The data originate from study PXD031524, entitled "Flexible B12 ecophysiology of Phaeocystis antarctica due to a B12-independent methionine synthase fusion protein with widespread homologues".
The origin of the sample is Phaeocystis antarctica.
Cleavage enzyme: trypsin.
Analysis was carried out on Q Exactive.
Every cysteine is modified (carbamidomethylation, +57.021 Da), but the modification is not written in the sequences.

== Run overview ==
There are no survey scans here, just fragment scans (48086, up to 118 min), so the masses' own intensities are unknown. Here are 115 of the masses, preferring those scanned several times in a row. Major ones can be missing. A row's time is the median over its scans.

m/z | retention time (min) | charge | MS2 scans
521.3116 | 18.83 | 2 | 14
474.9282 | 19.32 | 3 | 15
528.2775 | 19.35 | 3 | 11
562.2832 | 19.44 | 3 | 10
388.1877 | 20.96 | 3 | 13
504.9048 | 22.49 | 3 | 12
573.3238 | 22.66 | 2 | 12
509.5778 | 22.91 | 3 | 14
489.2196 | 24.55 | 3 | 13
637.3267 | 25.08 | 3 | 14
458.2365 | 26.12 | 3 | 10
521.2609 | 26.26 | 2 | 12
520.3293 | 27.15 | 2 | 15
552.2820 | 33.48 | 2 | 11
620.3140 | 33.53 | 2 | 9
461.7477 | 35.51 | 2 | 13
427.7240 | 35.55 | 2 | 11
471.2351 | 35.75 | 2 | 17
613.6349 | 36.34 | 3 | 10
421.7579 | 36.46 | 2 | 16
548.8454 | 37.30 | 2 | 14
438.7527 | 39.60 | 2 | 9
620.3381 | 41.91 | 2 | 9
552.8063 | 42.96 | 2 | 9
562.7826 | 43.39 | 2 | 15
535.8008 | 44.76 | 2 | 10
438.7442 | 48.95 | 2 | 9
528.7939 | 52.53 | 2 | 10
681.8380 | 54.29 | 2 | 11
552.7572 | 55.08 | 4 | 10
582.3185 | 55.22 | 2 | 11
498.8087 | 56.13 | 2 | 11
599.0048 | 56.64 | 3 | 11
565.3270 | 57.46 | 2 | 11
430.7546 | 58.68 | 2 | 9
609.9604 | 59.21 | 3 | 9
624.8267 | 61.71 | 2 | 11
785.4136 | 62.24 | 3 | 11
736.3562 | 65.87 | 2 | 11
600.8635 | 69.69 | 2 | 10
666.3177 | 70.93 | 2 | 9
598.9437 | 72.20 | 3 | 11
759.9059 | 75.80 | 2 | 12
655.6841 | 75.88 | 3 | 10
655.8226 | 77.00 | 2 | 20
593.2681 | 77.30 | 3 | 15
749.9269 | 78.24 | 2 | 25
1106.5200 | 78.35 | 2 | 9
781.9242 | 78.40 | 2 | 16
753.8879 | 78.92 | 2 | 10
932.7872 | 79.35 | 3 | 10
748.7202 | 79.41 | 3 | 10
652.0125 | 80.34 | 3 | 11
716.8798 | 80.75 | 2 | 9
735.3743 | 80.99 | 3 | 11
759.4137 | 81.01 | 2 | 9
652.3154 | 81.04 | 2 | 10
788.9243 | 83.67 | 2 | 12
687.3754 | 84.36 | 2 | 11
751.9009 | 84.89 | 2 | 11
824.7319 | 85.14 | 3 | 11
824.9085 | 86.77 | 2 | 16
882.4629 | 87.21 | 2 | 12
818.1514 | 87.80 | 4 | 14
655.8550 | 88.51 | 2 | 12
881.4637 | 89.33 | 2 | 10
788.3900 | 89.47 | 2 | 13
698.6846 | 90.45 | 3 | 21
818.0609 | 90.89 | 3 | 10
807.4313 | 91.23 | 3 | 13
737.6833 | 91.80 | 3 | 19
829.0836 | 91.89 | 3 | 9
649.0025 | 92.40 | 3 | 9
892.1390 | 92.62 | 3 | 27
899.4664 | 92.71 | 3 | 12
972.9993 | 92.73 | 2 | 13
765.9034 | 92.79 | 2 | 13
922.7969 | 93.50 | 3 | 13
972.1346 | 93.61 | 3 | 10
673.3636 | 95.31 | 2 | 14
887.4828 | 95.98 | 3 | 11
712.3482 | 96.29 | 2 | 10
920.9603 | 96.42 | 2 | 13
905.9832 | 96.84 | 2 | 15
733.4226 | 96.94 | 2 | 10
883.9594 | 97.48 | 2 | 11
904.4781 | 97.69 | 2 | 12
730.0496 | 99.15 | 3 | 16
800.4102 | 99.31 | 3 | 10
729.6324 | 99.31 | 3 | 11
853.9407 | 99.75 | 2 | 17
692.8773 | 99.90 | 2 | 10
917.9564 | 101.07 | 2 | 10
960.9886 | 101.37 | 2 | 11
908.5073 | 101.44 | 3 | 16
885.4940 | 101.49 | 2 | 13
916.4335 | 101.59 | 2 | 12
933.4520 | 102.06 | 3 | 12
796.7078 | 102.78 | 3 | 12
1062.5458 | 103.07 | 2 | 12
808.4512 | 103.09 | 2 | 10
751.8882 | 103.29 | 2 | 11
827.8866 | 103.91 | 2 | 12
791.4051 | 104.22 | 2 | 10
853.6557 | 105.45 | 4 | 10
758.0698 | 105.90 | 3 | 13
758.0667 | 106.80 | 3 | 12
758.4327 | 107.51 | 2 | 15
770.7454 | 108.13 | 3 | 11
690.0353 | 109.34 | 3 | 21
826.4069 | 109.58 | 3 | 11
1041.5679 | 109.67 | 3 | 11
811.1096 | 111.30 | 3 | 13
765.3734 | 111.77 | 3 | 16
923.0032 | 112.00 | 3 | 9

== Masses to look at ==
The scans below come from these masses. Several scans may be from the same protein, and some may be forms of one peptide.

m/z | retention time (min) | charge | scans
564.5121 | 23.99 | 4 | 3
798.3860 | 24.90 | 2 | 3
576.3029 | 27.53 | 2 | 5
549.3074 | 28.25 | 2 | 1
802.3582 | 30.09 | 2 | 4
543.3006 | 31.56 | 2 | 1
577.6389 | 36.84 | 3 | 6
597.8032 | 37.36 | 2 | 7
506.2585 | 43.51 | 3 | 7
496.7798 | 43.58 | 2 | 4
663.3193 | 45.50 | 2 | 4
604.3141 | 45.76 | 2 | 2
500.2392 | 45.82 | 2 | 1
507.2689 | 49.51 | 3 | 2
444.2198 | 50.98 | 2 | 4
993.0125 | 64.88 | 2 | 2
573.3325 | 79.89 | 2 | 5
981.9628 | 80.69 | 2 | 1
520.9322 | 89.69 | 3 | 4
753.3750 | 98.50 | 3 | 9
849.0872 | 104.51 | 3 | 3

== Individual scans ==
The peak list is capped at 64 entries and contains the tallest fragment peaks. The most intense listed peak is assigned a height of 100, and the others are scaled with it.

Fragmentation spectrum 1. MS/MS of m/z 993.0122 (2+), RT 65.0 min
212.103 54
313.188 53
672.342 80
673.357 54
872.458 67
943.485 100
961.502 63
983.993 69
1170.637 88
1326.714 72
Peptide: QLAAQM[Oxidation]GVNLASIAGTGPGGR
Conf.: 90%
Protein: Acetyltransferase component of pyruvate dehydrogenase complex (PANT1444_LOCUS9103, A0A7S0EIA6)
Interpreted peaks: 212.10 [int(GPG)], 313.19 [b3+], 672.34 [y8+], 872.46 [y10+], 943.49 [y11+], 1170.64 [y13+], 1326.71 [y15+]

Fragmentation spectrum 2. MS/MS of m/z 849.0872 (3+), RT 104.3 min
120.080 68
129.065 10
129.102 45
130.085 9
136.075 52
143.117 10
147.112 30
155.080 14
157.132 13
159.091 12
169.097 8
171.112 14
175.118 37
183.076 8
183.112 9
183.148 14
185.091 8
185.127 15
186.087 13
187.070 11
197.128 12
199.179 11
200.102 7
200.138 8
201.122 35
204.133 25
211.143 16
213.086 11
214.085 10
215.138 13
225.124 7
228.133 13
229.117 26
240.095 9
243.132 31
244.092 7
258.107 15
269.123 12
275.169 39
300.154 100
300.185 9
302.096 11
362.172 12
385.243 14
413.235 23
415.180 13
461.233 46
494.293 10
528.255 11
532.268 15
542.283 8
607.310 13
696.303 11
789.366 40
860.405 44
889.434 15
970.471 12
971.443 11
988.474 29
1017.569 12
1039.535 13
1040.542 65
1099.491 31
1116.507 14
Peptide: IDDALM[Oxidation]TLLEANIQQAEQAGEAGK
Conf.: 98%
Protein: Uncharacterized protein (PANT1444_LOCUS5053, A0A7S0E908)
Interpreted peaks: 129.10 [y1-H2O+], 130.09 [y1-NH3+], 147.11 [y1+], 201.12 [a2+], 204.13 [y2+], 229.12 [b2+], 240.10 [int(AGE-H2O)], 258.11 [int(AGE)], 275.17 [y3+], 300.15 [int(DAL)], 302.10 [int(DDA)], 362.17 [int(LM[Oxidation]T)], 415.18 [b4+], 461.23 [y5+], 532.27 [y6+], 789.37 [y8+], 860.41 [y9+], 889.43 [b8+], 971.44 [y10-NH3+], 1099.49 [y11-NH3+]

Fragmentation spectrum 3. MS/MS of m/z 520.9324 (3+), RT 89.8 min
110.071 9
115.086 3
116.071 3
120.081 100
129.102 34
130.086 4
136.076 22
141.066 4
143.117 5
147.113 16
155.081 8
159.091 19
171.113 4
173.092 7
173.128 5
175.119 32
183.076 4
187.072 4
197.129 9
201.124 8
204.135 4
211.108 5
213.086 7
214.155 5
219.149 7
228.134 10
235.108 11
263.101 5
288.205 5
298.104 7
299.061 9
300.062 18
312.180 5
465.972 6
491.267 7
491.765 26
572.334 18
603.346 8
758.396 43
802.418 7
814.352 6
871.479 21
Peptide: no confident match

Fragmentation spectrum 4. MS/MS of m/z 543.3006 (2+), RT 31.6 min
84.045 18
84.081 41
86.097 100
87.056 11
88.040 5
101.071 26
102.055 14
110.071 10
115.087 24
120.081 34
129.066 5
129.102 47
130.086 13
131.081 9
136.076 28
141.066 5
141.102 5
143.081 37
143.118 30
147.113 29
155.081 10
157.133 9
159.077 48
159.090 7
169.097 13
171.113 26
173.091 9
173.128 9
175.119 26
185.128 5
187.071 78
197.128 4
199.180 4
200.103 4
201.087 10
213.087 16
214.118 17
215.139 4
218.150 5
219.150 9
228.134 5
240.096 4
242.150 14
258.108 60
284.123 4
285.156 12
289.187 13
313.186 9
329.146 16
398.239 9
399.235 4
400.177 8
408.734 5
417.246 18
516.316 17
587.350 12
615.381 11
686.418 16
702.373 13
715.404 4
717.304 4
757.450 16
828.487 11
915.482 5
Peptide: DAAAAAVVQAAK
Conf.: 99%
Protein: Myosin motor domain-containing protein (PANT1444_LOCUS8416, A0A7S0HLT6)
Interpreted peaks: 84.05 [immonium Q-NH3], 84.08 [immonium K-NH3], 88.04 [a1+], 101.07 [immonium Q], 129.10 [y1-H2O+], 130.09 [y1-NH3+], 147.11 [y1+], 159.08 [a2+], 187.07 [b2+], 214.12 [int(AAA)], 218.15 [y2+], 240.10 [b3-H2O+], 242.15 [int(AAV)], 258.11 [b3+], 285.16 [int(AAAA)], 289.19 [y3+], 313.19 [int(AAAV)], 329.15 [b4+], 398.24 [int(AVVQ)], 399.24 [y4-H2O+], 417.25 [y4+], 516.32 [y5+], 615.38 [y6+], 686.42 [y7+], 757.45 [y8+], 828.49 [y9+]

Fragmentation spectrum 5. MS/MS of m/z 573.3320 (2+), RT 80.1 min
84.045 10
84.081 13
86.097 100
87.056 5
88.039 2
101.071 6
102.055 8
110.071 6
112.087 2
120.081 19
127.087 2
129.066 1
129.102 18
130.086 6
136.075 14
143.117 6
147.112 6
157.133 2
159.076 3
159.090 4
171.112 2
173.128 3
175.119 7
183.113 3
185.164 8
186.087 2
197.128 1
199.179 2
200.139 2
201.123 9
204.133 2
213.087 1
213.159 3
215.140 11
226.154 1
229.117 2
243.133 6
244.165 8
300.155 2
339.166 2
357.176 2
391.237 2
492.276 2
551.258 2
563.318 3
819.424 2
Peptide: IENLLATFPK
Conf.: 99%
Protein: Coatomer subunit delta (PANT1444_LOCUS1412, A0A7S0HCE8)
Interpreted peaks: 84.05 [immonium E-H2O], 84.08 [immonium K-NH3], 86.10 [immonium L/I], 87.06 [immonium N], 102.06 [immonium E], 120.08 [immonium F], 129.10 [y1-H2O+], 130.09 [y1-NH3+], 147.11 [y1+], 215.14 [a2+], 226.15 [y2-H2O+], 243.13 [b2+], 244.17 [y2+], 339.17 [b3-H2O+], 357.18 [b3+], 391.24 [y3+], 492.28 [y4+], 563.32 [y5+]

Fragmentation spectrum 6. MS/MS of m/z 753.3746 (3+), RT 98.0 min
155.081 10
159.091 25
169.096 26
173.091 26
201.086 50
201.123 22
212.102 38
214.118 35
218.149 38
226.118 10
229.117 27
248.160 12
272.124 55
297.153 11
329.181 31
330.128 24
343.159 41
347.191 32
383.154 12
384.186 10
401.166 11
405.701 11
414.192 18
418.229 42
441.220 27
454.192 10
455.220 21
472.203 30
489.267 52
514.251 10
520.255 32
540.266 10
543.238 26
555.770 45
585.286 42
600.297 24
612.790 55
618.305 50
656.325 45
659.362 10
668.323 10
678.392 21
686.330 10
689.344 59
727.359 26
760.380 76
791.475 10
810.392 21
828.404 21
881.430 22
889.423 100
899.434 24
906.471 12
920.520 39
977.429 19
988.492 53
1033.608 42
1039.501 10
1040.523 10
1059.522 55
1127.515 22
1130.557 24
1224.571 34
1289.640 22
Peptide: AAAEELAATAASAAAVEAAEAAEAK
Conf.: 99%
Protein: Uncharacterized protein (PANT1444_LOCUS1936, A0A7S0H7E6)
Interpreted peaks: 155.08 [int(AT-H2O)], 173.09 [int(AT)], 201.09 [int(AE)], 201.12 [y2-NH3+], 214.12 [b3+], 218.15 [y2+], 229.12 [int(VE)], 272.12 [int(AAE)], 329.18 [y3-H2O+], 330.13 [int(AEE)], 343.16 [b4+], 347.19 [y3+], 401.17 [int(AAEE)], 418.23 [y4+], 454.19 [b5-H2O+], 472.20 [b5+], 489.27 [y5+], 585.29 [b6+], 600.30 [y6-H2O+], 618.31 [y6+], 656.33 [b7+], 689.34 [y7+], 727.36 [b8+], 760.38 [y8+], 810.39 [b9-H2O+], 828.40 [b9+], 881.43 [b10-H2O+], 889.42 [y9+], 899.43 [b10+], 988.49 [y10+], 1039.50 [b12-H2O+], 1059.52 [y11+], 1130.56 [y12+]

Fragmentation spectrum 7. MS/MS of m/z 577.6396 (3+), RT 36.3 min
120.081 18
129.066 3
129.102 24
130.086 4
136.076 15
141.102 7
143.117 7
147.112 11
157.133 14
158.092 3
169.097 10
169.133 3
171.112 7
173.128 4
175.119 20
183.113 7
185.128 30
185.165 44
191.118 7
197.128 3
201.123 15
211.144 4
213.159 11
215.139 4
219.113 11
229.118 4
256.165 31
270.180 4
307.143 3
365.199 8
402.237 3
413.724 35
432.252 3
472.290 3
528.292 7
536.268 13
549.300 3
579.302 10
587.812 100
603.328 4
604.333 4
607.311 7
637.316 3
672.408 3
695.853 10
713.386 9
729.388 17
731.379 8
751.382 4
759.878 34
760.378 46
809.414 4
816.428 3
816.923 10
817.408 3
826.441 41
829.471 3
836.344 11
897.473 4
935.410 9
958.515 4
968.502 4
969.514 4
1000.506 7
Peptide: VLGATDPATAESSSLRR
Conf.: 99%
Protein: Nucleoside-diphosphate kinase (PANT1444_LOCUS7140, A0A7S0EGH4)
Interpreted peaks: 158.09 [y1-NH3+], 175.12 [y1+], 185.17 [a2+], 213.16 [b2+], 270.18 [b3+], 579.30 [y11-NH3++], 587.81 [y11++], 695.85 [y13++], 731.38 [y14++], 759.88 [y15++], 760.38 [y15++ M+1], 816.43 [y16++], 817.41 [y7-NH3+], 826.44 [b9+], 897.47 [b10+]

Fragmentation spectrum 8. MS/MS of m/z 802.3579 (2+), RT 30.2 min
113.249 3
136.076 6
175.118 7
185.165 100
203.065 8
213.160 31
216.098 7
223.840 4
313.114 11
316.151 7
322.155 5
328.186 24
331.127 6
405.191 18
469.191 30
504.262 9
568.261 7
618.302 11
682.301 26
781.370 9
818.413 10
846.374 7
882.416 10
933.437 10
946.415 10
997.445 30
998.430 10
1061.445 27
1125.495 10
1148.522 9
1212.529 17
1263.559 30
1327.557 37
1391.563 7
Peptide: VIDSQDTYNVM[Oxidation]M[Oxidation]R
Conf.: 99%
Protein: Uncharacterized protein (PANT1444_LOCUS5053, A0A7S0E908)
Interpreted peaks: 136.08 [immonium Y], 175.12 [y1+], 185.17 [a2+], 203.07 [int(DS)], 213.16 [b2+], 216.10 [int(SQ)], 313.11 [int(DSQ-H2O)], 316.15 [int(IDS)], 322.16 [y2+], 328.19 [b3+], 331.13 [int(DSQ)], 405.19 [y3-CH4SO+], 469.19 [y3+], 504.26 [y4-CH4SO+], 568.26 [y4+], 618.30 [y5-CH4SO+], 682.30 [y5+], 781.37 [y6-CH4SO+], 882.42 [y7-CH4SO+], 946.42 [y7+], 997.45 [y8-CH4SO+], 1061.45 [y8+], 1125.50 [y9-CH4SO+], 1212.53 [y10-CH4SO+], 1327.56 [y11-CH4SO+], 1391.56 [y11+]

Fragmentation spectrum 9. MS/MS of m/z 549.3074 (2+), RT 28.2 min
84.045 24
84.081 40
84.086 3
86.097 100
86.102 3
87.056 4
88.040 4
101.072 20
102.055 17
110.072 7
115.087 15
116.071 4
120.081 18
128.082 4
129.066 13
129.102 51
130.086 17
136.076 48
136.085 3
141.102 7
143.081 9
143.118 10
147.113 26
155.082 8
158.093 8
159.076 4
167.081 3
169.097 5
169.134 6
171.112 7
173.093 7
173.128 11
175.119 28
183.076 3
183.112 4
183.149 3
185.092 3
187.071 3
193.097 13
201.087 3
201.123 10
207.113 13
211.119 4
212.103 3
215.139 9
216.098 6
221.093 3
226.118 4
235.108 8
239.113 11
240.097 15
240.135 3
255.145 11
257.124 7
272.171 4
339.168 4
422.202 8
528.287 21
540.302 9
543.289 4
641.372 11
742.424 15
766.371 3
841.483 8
Peptide: QQVTLGGAAPR
Conf.: 99%
Protein: Uncharacterized protein (PANT1444_LOCUS20475, A0A7S0I4J6)
Interpreted peaks: 84.05 [immonium Q-NH3], 86.10 [immonium L/I], 101.07 [a1+], 158.09 [y1-NH3+], 175.12 [y1+], 239.11 [b2-H2O+], 240.10 [b2-NH3+], 240.14 [int(AAP)], 255.15 [y2-NH3+], 257.12 [b2+], 272.17 [y2+], 339.17 [b3-NH3+], 528.29 [y6+], 540.30 [precursor-H2O++], 641.37 [y7+], 742.42 [y8+], 841.48 [y9+]

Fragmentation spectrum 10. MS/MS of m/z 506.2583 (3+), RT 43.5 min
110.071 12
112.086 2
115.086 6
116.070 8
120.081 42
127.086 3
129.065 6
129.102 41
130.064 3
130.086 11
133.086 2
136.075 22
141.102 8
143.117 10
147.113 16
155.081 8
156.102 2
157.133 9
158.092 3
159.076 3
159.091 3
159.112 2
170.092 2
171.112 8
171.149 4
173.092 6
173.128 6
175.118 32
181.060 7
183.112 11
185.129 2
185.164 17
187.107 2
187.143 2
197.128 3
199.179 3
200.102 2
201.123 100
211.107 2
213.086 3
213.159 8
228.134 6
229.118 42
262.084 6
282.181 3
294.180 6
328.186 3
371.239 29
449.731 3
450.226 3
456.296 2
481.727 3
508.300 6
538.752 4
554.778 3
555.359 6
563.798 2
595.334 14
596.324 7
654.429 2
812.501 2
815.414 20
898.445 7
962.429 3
Peptide: DLVLNM[Oxidation]GYSHPVR
Conf.: 99%
Protein: Ribosomal protein L6 (rpl6, G9FI75)
Interpreted peaks: 110.07 [immonium H], 112.09 [immonium R-NH3], 136.08 [immonium Y], 158.09 [y1-NH3+], 175.12 [y1+], 185.16 [int(LV-CO)], 197.13 [int(PV)], 201.12 [a2+], 211.11 [b2-H2O+], 213.16 [int(LV)], 228.13 [int(LN)], 229.12 [b2+], 262.08 [int(NM[Oxidation])], 328.19 [b3+], 371.24 [y3+], 449.73 [y8-CH4SO++], 481.73 [y8++], 508.30 [y4+], 538.75 [y9++], 595.33 [y5+], 815.41 [y7+], 898.45 [y8-CH4SO+]

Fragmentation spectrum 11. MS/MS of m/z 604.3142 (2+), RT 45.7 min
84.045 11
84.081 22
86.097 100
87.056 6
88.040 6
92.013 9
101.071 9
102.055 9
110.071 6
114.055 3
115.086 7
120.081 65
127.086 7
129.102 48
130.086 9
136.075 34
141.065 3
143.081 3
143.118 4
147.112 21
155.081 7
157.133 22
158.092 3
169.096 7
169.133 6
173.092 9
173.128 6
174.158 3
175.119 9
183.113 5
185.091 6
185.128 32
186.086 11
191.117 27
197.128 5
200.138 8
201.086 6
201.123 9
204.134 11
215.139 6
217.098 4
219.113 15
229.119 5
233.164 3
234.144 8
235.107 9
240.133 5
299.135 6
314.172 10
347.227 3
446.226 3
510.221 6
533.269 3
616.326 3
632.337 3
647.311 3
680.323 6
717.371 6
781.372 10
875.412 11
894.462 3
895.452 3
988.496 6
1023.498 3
Peptide: LAELTGLSM[Oxidation]EK
Conf.: 99%
Protein: PCI domain-containing protein (PANT1444_LOCUS13796, A0A7S0EX62)
Interpreted peaks: 84.05 [immonium E-H2O], 84.08 [immonium K-NH3], 86.10 [immonium L/I], 102.06 [immonium E], 129.10 [y1-H2O+], 130.09 [y1-NH3+], 147.11 [y1+], 157.13 [a2+], 185.13 [b2+], 314.17 [b3+], 446.23 [y4-CH4SO+], 510.22 [y4+], 616.33 [y6-CH4SO+], 680.32 [y6+], 717.37 [y7-CH4SO+], 781.37 [y7+], 894.46 [y8+], 1023.50 [y9+]

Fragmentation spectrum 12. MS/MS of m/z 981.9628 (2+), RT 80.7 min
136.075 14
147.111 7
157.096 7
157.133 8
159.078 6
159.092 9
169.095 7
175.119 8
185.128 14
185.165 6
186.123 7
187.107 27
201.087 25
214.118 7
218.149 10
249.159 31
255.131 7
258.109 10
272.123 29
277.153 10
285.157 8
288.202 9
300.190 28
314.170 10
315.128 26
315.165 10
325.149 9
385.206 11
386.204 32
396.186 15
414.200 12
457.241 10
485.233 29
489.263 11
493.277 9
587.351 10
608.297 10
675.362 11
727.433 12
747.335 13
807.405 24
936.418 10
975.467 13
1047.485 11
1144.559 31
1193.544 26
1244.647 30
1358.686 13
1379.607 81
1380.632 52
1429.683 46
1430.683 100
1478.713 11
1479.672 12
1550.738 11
Peptide: AEGGVAVWEQEAQDQFAK
Conf.: 99%
Protein: Uncharacterized protein (PANT1444_LOCUS5053, A0A7S0E908)
Interpreted peaks: 147.11 [y1+], 159.09 [immonium W], 201.09 [b2+], 214.12 [int(GGV)], 218.15 [y2+], 258.11 [b3+], 285.16 [int(GGVA)], 315.13 [b4+], 386.20 [a5+], 396.19 [b5-H2O+], 414.20 [b5+], 457.24 [a6+], 485.23 [b6+], 493.28 [y4+], 608.30 [y5+], 807.41 [y7+], 1047.49 [y9-NH3+], 1193.54 [y10+], 1379.61 [y11+], 1478.71 [y12+]

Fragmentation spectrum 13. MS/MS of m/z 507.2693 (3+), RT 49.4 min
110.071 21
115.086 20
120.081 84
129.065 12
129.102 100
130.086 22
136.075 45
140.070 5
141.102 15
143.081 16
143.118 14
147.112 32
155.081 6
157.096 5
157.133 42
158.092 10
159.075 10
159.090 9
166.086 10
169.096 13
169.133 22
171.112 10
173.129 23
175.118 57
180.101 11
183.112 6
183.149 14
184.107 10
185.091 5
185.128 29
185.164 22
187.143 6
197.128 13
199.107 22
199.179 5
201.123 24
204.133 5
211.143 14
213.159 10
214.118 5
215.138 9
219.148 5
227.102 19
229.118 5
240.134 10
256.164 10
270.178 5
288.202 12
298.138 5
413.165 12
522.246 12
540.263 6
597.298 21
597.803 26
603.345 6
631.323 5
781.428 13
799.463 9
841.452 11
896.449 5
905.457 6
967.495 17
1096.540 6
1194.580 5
Peptide: LAAAPEADLKW[Oxidation]YR
Conf.: 75%
Protein: Uncharacterized protein (PANT1444_LOCUS8222, A0A7S0EJE5), if the peptide is right
Interpreted peaks: 136.08 [immonium Y], 157.13 [a2+], 158.09 [y1-NH3+], 159.09 [immonium W], 175.12 [y1+], 185.13 [b2+], 214.12 [int(AAA)], 240.13 [int(AAP)], 256.16 [b3+], 298.14 [int(APE)], 413.17 [int(PEAD)], 522.25 [y3-H2O+], 540.26 [y3+], 597.30 [y9++], 597.80 [y9++ M+1], 781.43 [y5+], 896.45 [y6+], 967.50 [y7+], 1096.54 [y8+]

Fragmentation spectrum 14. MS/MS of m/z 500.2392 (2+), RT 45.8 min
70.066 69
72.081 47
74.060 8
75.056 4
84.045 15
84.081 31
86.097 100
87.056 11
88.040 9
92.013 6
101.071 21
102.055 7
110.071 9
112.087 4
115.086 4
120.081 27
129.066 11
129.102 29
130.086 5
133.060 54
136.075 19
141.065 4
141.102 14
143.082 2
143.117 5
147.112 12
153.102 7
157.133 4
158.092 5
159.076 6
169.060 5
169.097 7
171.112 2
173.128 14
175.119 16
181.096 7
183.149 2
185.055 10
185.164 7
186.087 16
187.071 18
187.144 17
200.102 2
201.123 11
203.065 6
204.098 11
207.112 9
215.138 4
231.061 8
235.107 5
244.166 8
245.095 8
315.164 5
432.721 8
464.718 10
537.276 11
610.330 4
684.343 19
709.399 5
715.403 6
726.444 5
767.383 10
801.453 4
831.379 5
Peptide: APM[Oxidation]FSFQR
Conf.: 99%
Protein: MGS-like domain-containing protein (PANT1444_LOCUS1874, A0A7S0DZE2)
Interpreted peaks: 70.07 [immonium P], 84.05 [immonium Q-NH3], 101.07 [immonium Q], 112.09 [immonium R-NH3], 120.08 [immonium F], 141.10 [a2+], 158.09 [y1-NH3+], 169.10 [b2+], 175.12 [y1+], 432.72 [y7-CH4SO++], 464.72 [y7++], 537.28 [y4+], 684.34 [y5+], 767.38 [y6-CH4SO+], 831.38 [y6+]

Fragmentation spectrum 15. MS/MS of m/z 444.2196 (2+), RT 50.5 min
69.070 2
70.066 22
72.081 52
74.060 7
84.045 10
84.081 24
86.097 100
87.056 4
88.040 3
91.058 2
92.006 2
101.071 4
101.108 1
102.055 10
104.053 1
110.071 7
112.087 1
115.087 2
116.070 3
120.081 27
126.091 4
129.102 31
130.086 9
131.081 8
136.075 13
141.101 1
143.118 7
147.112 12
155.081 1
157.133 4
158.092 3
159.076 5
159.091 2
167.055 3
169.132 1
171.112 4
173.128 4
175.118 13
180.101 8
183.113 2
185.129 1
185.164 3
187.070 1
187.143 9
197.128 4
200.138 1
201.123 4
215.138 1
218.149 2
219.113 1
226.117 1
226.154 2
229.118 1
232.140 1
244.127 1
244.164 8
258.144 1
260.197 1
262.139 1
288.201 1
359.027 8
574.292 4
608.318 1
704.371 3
Peptide: unassigned

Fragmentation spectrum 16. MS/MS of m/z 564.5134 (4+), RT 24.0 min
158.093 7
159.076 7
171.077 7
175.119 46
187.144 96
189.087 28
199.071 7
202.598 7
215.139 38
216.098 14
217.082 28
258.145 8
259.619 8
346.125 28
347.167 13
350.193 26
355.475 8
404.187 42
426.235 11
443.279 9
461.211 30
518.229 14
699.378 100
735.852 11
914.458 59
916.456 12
Peptide: SEEIKQEEPRPGEGGGGGGGGDR
Conf.: 90%
Protein: Uncharacterized protein (PANT1444_LOCUS3979, A0A7S0E591)
Interpreted peaks: 158.09 [y1-NH3+], 175.12 [y1+], 189.09 [a2+], 199.07 [b2-H2O+], 202.60 [y4++], 217.08 [b2+], 259.62 [y6++], 346.13 [b3+], 347.17 [y3+], 404.19 [y4+], 461.21 [y5+], 518.23 [y6+]

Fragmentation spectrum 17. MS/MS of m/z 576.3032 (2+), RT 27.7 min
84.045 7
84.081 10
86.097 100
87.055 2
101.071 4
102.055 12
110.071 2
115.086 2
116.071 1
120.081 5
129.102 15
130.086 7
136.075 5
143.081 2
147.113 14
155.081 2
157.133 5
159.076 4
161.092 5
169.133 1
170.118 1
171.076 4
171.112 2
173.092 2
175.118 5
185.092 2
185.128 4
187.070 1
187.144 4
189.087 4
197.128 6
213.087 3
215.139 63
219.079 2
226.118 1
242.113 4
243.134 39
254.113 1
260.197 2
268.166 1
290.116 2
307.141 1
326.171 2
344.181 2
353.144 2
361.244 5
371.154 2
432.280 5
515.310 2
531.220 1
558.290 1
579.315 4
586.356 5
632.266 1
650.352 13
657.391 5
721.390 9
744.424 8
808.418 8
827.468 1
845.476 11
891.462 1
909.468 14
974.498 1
Peptide: LETSAAM[Oxidation]ATIK
Conf.: 99%
Protein: DJ-1/PfpI domain-containing protein (PANT1444_LOCUS17454, A0A7S0NBL2)
Interpreted peaks: 84.05 [immonium E-H2O], 84.08 [immonium K-NH3], 86.10 [immonium L/I], 102.06 [immonium E], 115.09 [int(AA-CO)], 129.10 [y1-H2O+], 130.09 [y1-NH3+], 143.08 [int(AA)], 147.11 [y1+], 155.08 [int(AT-H2O)], 159.08 [int(SA)], 161.09 [int(TS-CO)], 171.08 [int(TS-H2O)], 173.09 [int(AT)], 189.09 [int(TS)], 215.14 [a2+], 219.08 [int(AM[Oxidation])], 243.13 [b2+], 260.20 [y2+], 290.12 [int(AAM[Oxidation])], 326.17 [b3-H2O+], 344.18 [b3+], 361.24 [y3+], 432.28 [y4+], 579.32 [y5+], 586.36 [y6-CH4SO+], 650.35 [y6+], 657.39 [y7-CH4SO+], 721.39 [y7+], 744.42 [y8-CH4SO+], 808.42 [y8+], 845.48 [y9-CH4SO+], 891.46 [y9-H2O+], 909.47 [y9+]

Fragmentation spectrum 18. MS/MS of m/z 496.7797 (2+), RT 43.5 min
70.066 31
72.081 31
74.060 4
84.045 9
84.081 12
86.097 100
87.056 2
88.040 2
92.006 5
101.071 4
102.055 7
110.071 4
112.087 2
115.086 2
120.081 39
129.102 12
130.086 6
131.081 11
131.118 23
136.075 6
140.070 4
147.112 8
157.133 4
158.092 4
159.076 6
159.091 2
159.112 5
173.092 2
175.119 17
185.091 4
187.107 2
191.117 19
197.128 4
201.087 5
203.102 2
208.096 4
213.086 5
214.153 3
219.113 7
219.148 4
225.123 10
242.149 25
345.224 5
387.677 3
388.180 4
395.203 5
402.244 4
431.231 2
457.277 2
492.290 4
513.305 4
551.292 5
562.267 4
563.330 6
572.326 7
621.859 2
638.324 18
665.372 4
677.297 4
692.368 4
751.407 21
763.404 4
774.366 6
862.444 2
Peptide: LQISGVGYR
Conf.: 99%
Protein: Ribosomal protein L6 (rpl6, G9FI75)
Interpreted peaks: 72.08 [immonium V], 84.05 [immonium Q-NH3], 86.10 [immonium L/I], 101.07 [immonium Q], 112.09 [immonium R-NH3], 136.08 [immonium Y], 158.09 [y1-NH3+], 175.12 [y1+], 214.15 [a2+], 225.12 [b2-NH3+], 242.15 [b2+], 395.20 [y3+], 431.23 [y8-H2O++], 551.29 [y5+], 638.32 [y6+], 751.41 [y7+], 862.44 [y8-NH3+]
Likely co-fragmented peptide: ETAEAFLGR (2+, m/z 497.25): 345.22 [y3+], 492.29 [y4+], 563.33 [y5+], 692.37 [y6+], 763.40 [y7+]

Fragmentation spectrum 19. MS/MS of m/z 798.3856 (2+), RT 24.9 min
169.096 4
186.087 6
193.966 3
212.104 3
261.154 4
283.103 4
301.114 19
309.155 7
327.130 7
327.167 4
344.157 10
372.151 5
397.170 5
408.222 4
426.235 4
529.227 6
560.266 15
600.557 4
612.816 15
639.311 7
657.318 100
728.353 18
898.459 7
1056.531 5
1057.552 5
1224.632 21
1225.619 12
Peptide: GGADAPAGTVAAPPSDGGK
Conf.: 99%
Protein: Myosin motor domain-containing protein (PANT1444_LOCUS8416, A0A7S0HLT6)
Interpreted peaks: 169.10 [int(AP)], 186.09 [b3+], 261.15 [y3+], 283.10 [b4-H2O+], 301.11 [b4+], 327.17 [int(PAGT)], 344.16 [a5+], 372.15 [b5+], 397.17 [int(PPSD)], 426.24 [int(PAGTV)], 560.27 [y6+], 612.82 [y14++], 639.31 [y7-H2O+], 657.32 [y7+], 728.35 [y8+], 898.46 [y10+], 1056.53 [y12+], 1224.63 [y14+]

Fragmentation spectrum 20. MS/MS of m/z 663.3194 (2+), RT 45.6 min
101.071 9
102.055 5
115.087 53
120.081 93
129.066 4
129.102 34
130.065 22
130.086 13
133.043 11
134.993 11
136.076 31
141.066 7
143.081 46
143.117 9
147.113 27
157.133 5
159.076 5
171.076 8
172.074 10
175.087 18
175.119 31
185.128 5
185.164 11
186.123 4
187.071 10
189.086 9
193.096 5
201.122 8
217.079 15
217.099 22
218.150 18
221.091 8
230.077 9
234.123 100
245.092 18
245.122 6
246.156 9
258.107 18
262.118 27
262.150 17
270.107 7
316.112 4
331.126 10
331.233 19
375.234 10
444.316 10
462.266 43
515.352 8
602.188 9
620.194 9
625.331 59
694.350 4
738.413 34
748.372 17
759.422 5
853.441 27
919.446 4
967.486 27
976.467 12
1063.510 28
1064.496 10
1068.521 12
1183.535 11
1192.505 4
Peptide: AADTNDLYSLSR
Conf.: 99%
Protein: 2-oxoacid dehydrogenase acyltransferase catalytic domain-containing protein (PANT1444_LOCUS6240, A0A7S0ECH2)
Interpreted peaks: 115.09 [a2+], 136.08 [immonium Y], 143.08 [b2+], 175.12 [y1+], 245.12 [y2-NH3+], 258.11 [b3+], 262.15 [y2+], 331.13 [int(DTN)], 375.23 [y3+], 462.27 [y4+], 625.33 [y5+], 738.41 [y6+], 853.44 [y7+], 967.49 [y8+], 1064.50 [b10+], 1068.52 [y9+]

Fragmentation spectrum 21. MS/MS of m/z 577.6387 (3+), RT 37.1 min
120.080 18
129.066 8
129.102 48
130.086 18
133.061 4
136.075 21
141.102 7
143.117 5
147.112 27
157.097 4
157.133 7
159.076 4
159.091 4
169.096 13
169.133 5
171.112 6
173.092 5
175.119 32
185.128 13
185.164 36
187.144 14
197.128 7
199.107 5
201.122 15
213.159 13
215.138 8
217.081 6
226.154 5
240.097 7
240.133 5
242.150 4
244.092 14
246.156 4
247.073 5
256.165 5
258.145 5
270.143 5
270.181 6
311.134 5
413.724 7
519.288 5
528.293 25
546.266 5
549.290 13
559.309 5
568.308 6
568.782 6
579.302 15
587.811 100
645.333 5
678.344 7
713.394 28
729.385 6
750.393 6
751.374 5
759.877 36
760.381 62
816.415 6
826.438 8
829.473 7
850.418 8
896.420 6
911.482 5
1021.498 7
The same precursor as scan 7. The peaks in common include scan 7's b2+, b3+, y1+, y11++, y15++ and y16++.
Peptide: VLGATDPATAESSSLRR
Conf.: 90%
Protein: Nucleoside-diphosphate kinase (PANT1444_LOCUS7140, A0A7S0EGH4)
Interpreted peaks: 175.12 [y1+], 185.16 [a2+], 213.16 [b2+], 242.15 [int(LGA)], 270.14 [int(PAT)], 270.18 [b3+], 579.30 [y11-NH3++], 587.81 [y11++], 759.88 [y15++], 760.38 [y15++ M+1], 816.42 [y16++]

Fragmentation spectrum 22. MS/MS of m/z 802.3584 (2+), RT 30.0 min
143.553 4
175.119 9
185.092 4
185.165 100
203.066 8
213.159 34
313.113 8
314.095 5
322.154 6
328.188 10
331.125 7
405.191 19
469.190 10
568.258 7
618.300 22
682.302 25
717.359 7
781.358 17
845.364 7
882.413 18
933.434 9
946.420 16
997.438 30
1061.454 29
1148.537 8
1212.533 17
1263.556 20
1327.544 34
Same precursor as scan 8 and at about the same time. Shared peaks include scan 8's b2+, b3+, y1+, y2+, y3+, y4+, y5+ and y7+.
Peptide: VIDSQDTYNVM[Oxidation]M[Oxidation]R
Conf.: 99%
Protein: Uncharacterized protein (PANT1444_LOCUS5053, A0A7S0E908)
Interpreted peaks: 175.12 [y1+], 185.17 [a2+], 203.07 [int(DS)], 213.16 [b2+], 313.11 [int(DSQ-H2O)], 322.15 [y2+], 328.19 [b3+], 331.13 [int(DSQ)], 405.19 [y3-CH4SO+], 469.19 [y3+], 568.26 [y4+], 618.30 [y5-CH4SO+], 682.30 [y5+], 845.36 [y6+], 882.41 [y7-CH4SO+], 946.42 [y7+], 997.44 [y8-CH4SO+], 1212.53 [y10-CH4SO+]

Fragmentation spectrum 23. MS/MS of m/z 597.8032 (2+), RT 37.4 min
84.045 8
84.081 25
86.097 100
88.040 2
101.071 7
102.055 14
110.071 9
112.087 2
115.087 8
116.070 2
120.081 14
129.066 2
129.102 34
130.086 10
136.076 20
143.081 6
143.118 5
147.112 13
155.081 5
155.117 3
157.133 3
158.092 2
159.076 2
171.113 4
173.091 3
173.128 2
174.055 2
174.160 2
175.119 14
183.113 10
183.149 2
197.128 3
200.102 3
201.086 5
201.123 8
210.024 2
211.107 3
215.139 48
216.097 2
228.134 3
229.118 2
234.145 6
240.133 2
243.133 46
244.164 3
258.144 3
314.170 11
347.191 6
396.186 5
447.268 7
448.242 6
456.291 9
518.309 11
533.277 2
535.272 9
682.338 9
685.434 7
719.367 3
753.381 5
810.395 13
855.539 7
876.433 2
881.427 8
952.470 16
Peptide: LEAAGAFSTAEK
Conf.: 99%
Protein: Ribophorin-2 (PANT1444_LOCUS10007, A0A7S0HKP1)
Interpreted peaks: 84.05 [immonium E-H2O], 84.08 [immonium K-NH3], 86.10 [immonium L/I], 101.07 [int(AG-CO)], 102.06 [immonium E], 115.09 [int(AA-CO)], 120.08 [immonium F], 129.07 [int(AG)], 129.10 [y1-H2O+], 130.09 [y1-NH3+], 143.08 [int(AA)], 147.11 [y1+], 155.08 [int(TA-H2O)], 173.09 [int(TA)], 200.10 [int(AAG)], 201.09 [int(EA)], 215.14 [a2+], 243.13 [b2+], 258.14 [y2-H2O+], 314.17 [b3+], 347.19 [y3+], 448.24 [y4+], 535.27 [y5+], 682.34 [y6+], 753.38 [y7+], 810.40 [y8+], 881.43 [y9+], 952.47 [y10+]

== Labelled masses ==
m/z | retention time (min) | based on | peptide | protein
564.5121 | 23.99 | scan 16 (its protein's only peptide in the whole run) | SEEIKQEEPRPGEGGGGGGGGDR | Uncharacterized protein (A0A7S0E591) (rests on one peptide)
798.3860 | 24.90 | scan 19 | GGADAPAGTVAAPPSDGGK | Myosin motor domain-containing protein (A0A7S0HLT6)
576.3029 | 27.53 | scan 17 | LETSAAM[Oxidation]ATIK | DJ-1/PfpI domain-containing protein (A0A7S0NBL2)
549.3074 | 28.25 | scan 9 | QQVTLGGAAPR | Uncharacterized protein (A0A7S0I4J6)
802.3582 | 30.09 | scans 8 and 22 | VIDSQDTYNVM[Oxidation]M[Oxidation]R | Uncharacterized protein (A0A7S0E908)
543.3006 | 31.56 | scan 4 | DAAAAAVVQAAK | Myosin motor domain-containing protein (A0A7S0HLT6)
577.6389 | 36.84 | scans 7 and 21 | VLGATDPATAESSSLRR | Nucleoside-diphosphate kinase (A0A7S0EGH4)
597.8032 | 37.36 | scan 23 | LEAAGAFSTAEK | Ribophorin-2 (A0A7S0HKP1)
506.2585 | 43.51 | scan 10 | DLVLNM[Oxidation]GYSHPVR | rpl6
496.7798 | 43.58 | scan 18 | LQISGVGYR | rpl6
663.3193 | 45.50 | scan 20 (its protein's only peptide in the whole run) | AADTNDLYSLSR | 2-oxoacid dehydrogenase acyltransferase catalytic domain-containing protein (A0A7S0ECH2) (rests on one peptide)
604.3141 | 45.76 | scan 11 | LAELTGLSM[Oxidation]EK | PCI domain-containing protein (A0A7S0EX62)
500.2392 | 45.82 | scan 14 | APM[Oxidation]FSFQR | MGS-like domain-containing protein (A0A7S0DZE2)
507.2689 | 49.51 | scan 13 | LAAAPEADLKW[Oxidation]YR (uncertain) | Uncharacterized protein (A0A7S0EJE5), if the peptide is right
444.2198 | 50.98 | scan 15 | unknown | -
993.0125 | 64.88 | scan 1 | QLAAQM[Oxidation]GVNLASIAGTGPGGR | Acetyltransferase component of pyruvate dehydrogenase complex (A0A7S0EIA6)
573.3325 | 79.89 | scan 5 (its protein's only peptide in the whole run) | IENLLATFPK | Coatomer subunit delta (A0A7S0HCE8) (rests on one peptide)
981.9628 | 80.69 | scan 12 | AEGGVAVWEQEAQDQFAK | Uncharacterized protein (A0A7S0E908)
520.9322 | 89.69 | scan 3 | unknown | -
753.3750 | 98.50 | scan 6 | AAAEELAATAASAAAVEAAEAAEAK | Uncharacterized protein (A0A7S0H7E6)
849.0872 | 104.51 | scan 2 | IDDALM[Oxidation]TLLEANIQQAEQAGEAGK | Uncharacterized protein (A0A7S0E908)

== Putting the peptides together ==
- Scans 2, 8, 12 and 22: 3 peptides of Uncharacterized protein (PANT1444_LOCUS5053, A0A7S0E908). These scans cover residues 73-85, 176-199 and 354-371 of its 389 residues.
- Scans 4 and 19: 2 peptides of Myosin motor domain-containing protein (PANT1444_LOCUS8416, A0A7S0HLT6). These scans cover residues 895-906 and 1066-1084 of its 1358 residues.
- Scans 10 and 18: 2 peptides of Ribosomal protein L6 (rpl6, G9FI75). These scans cover residues 89-97 and 104-116 of its 180 residues.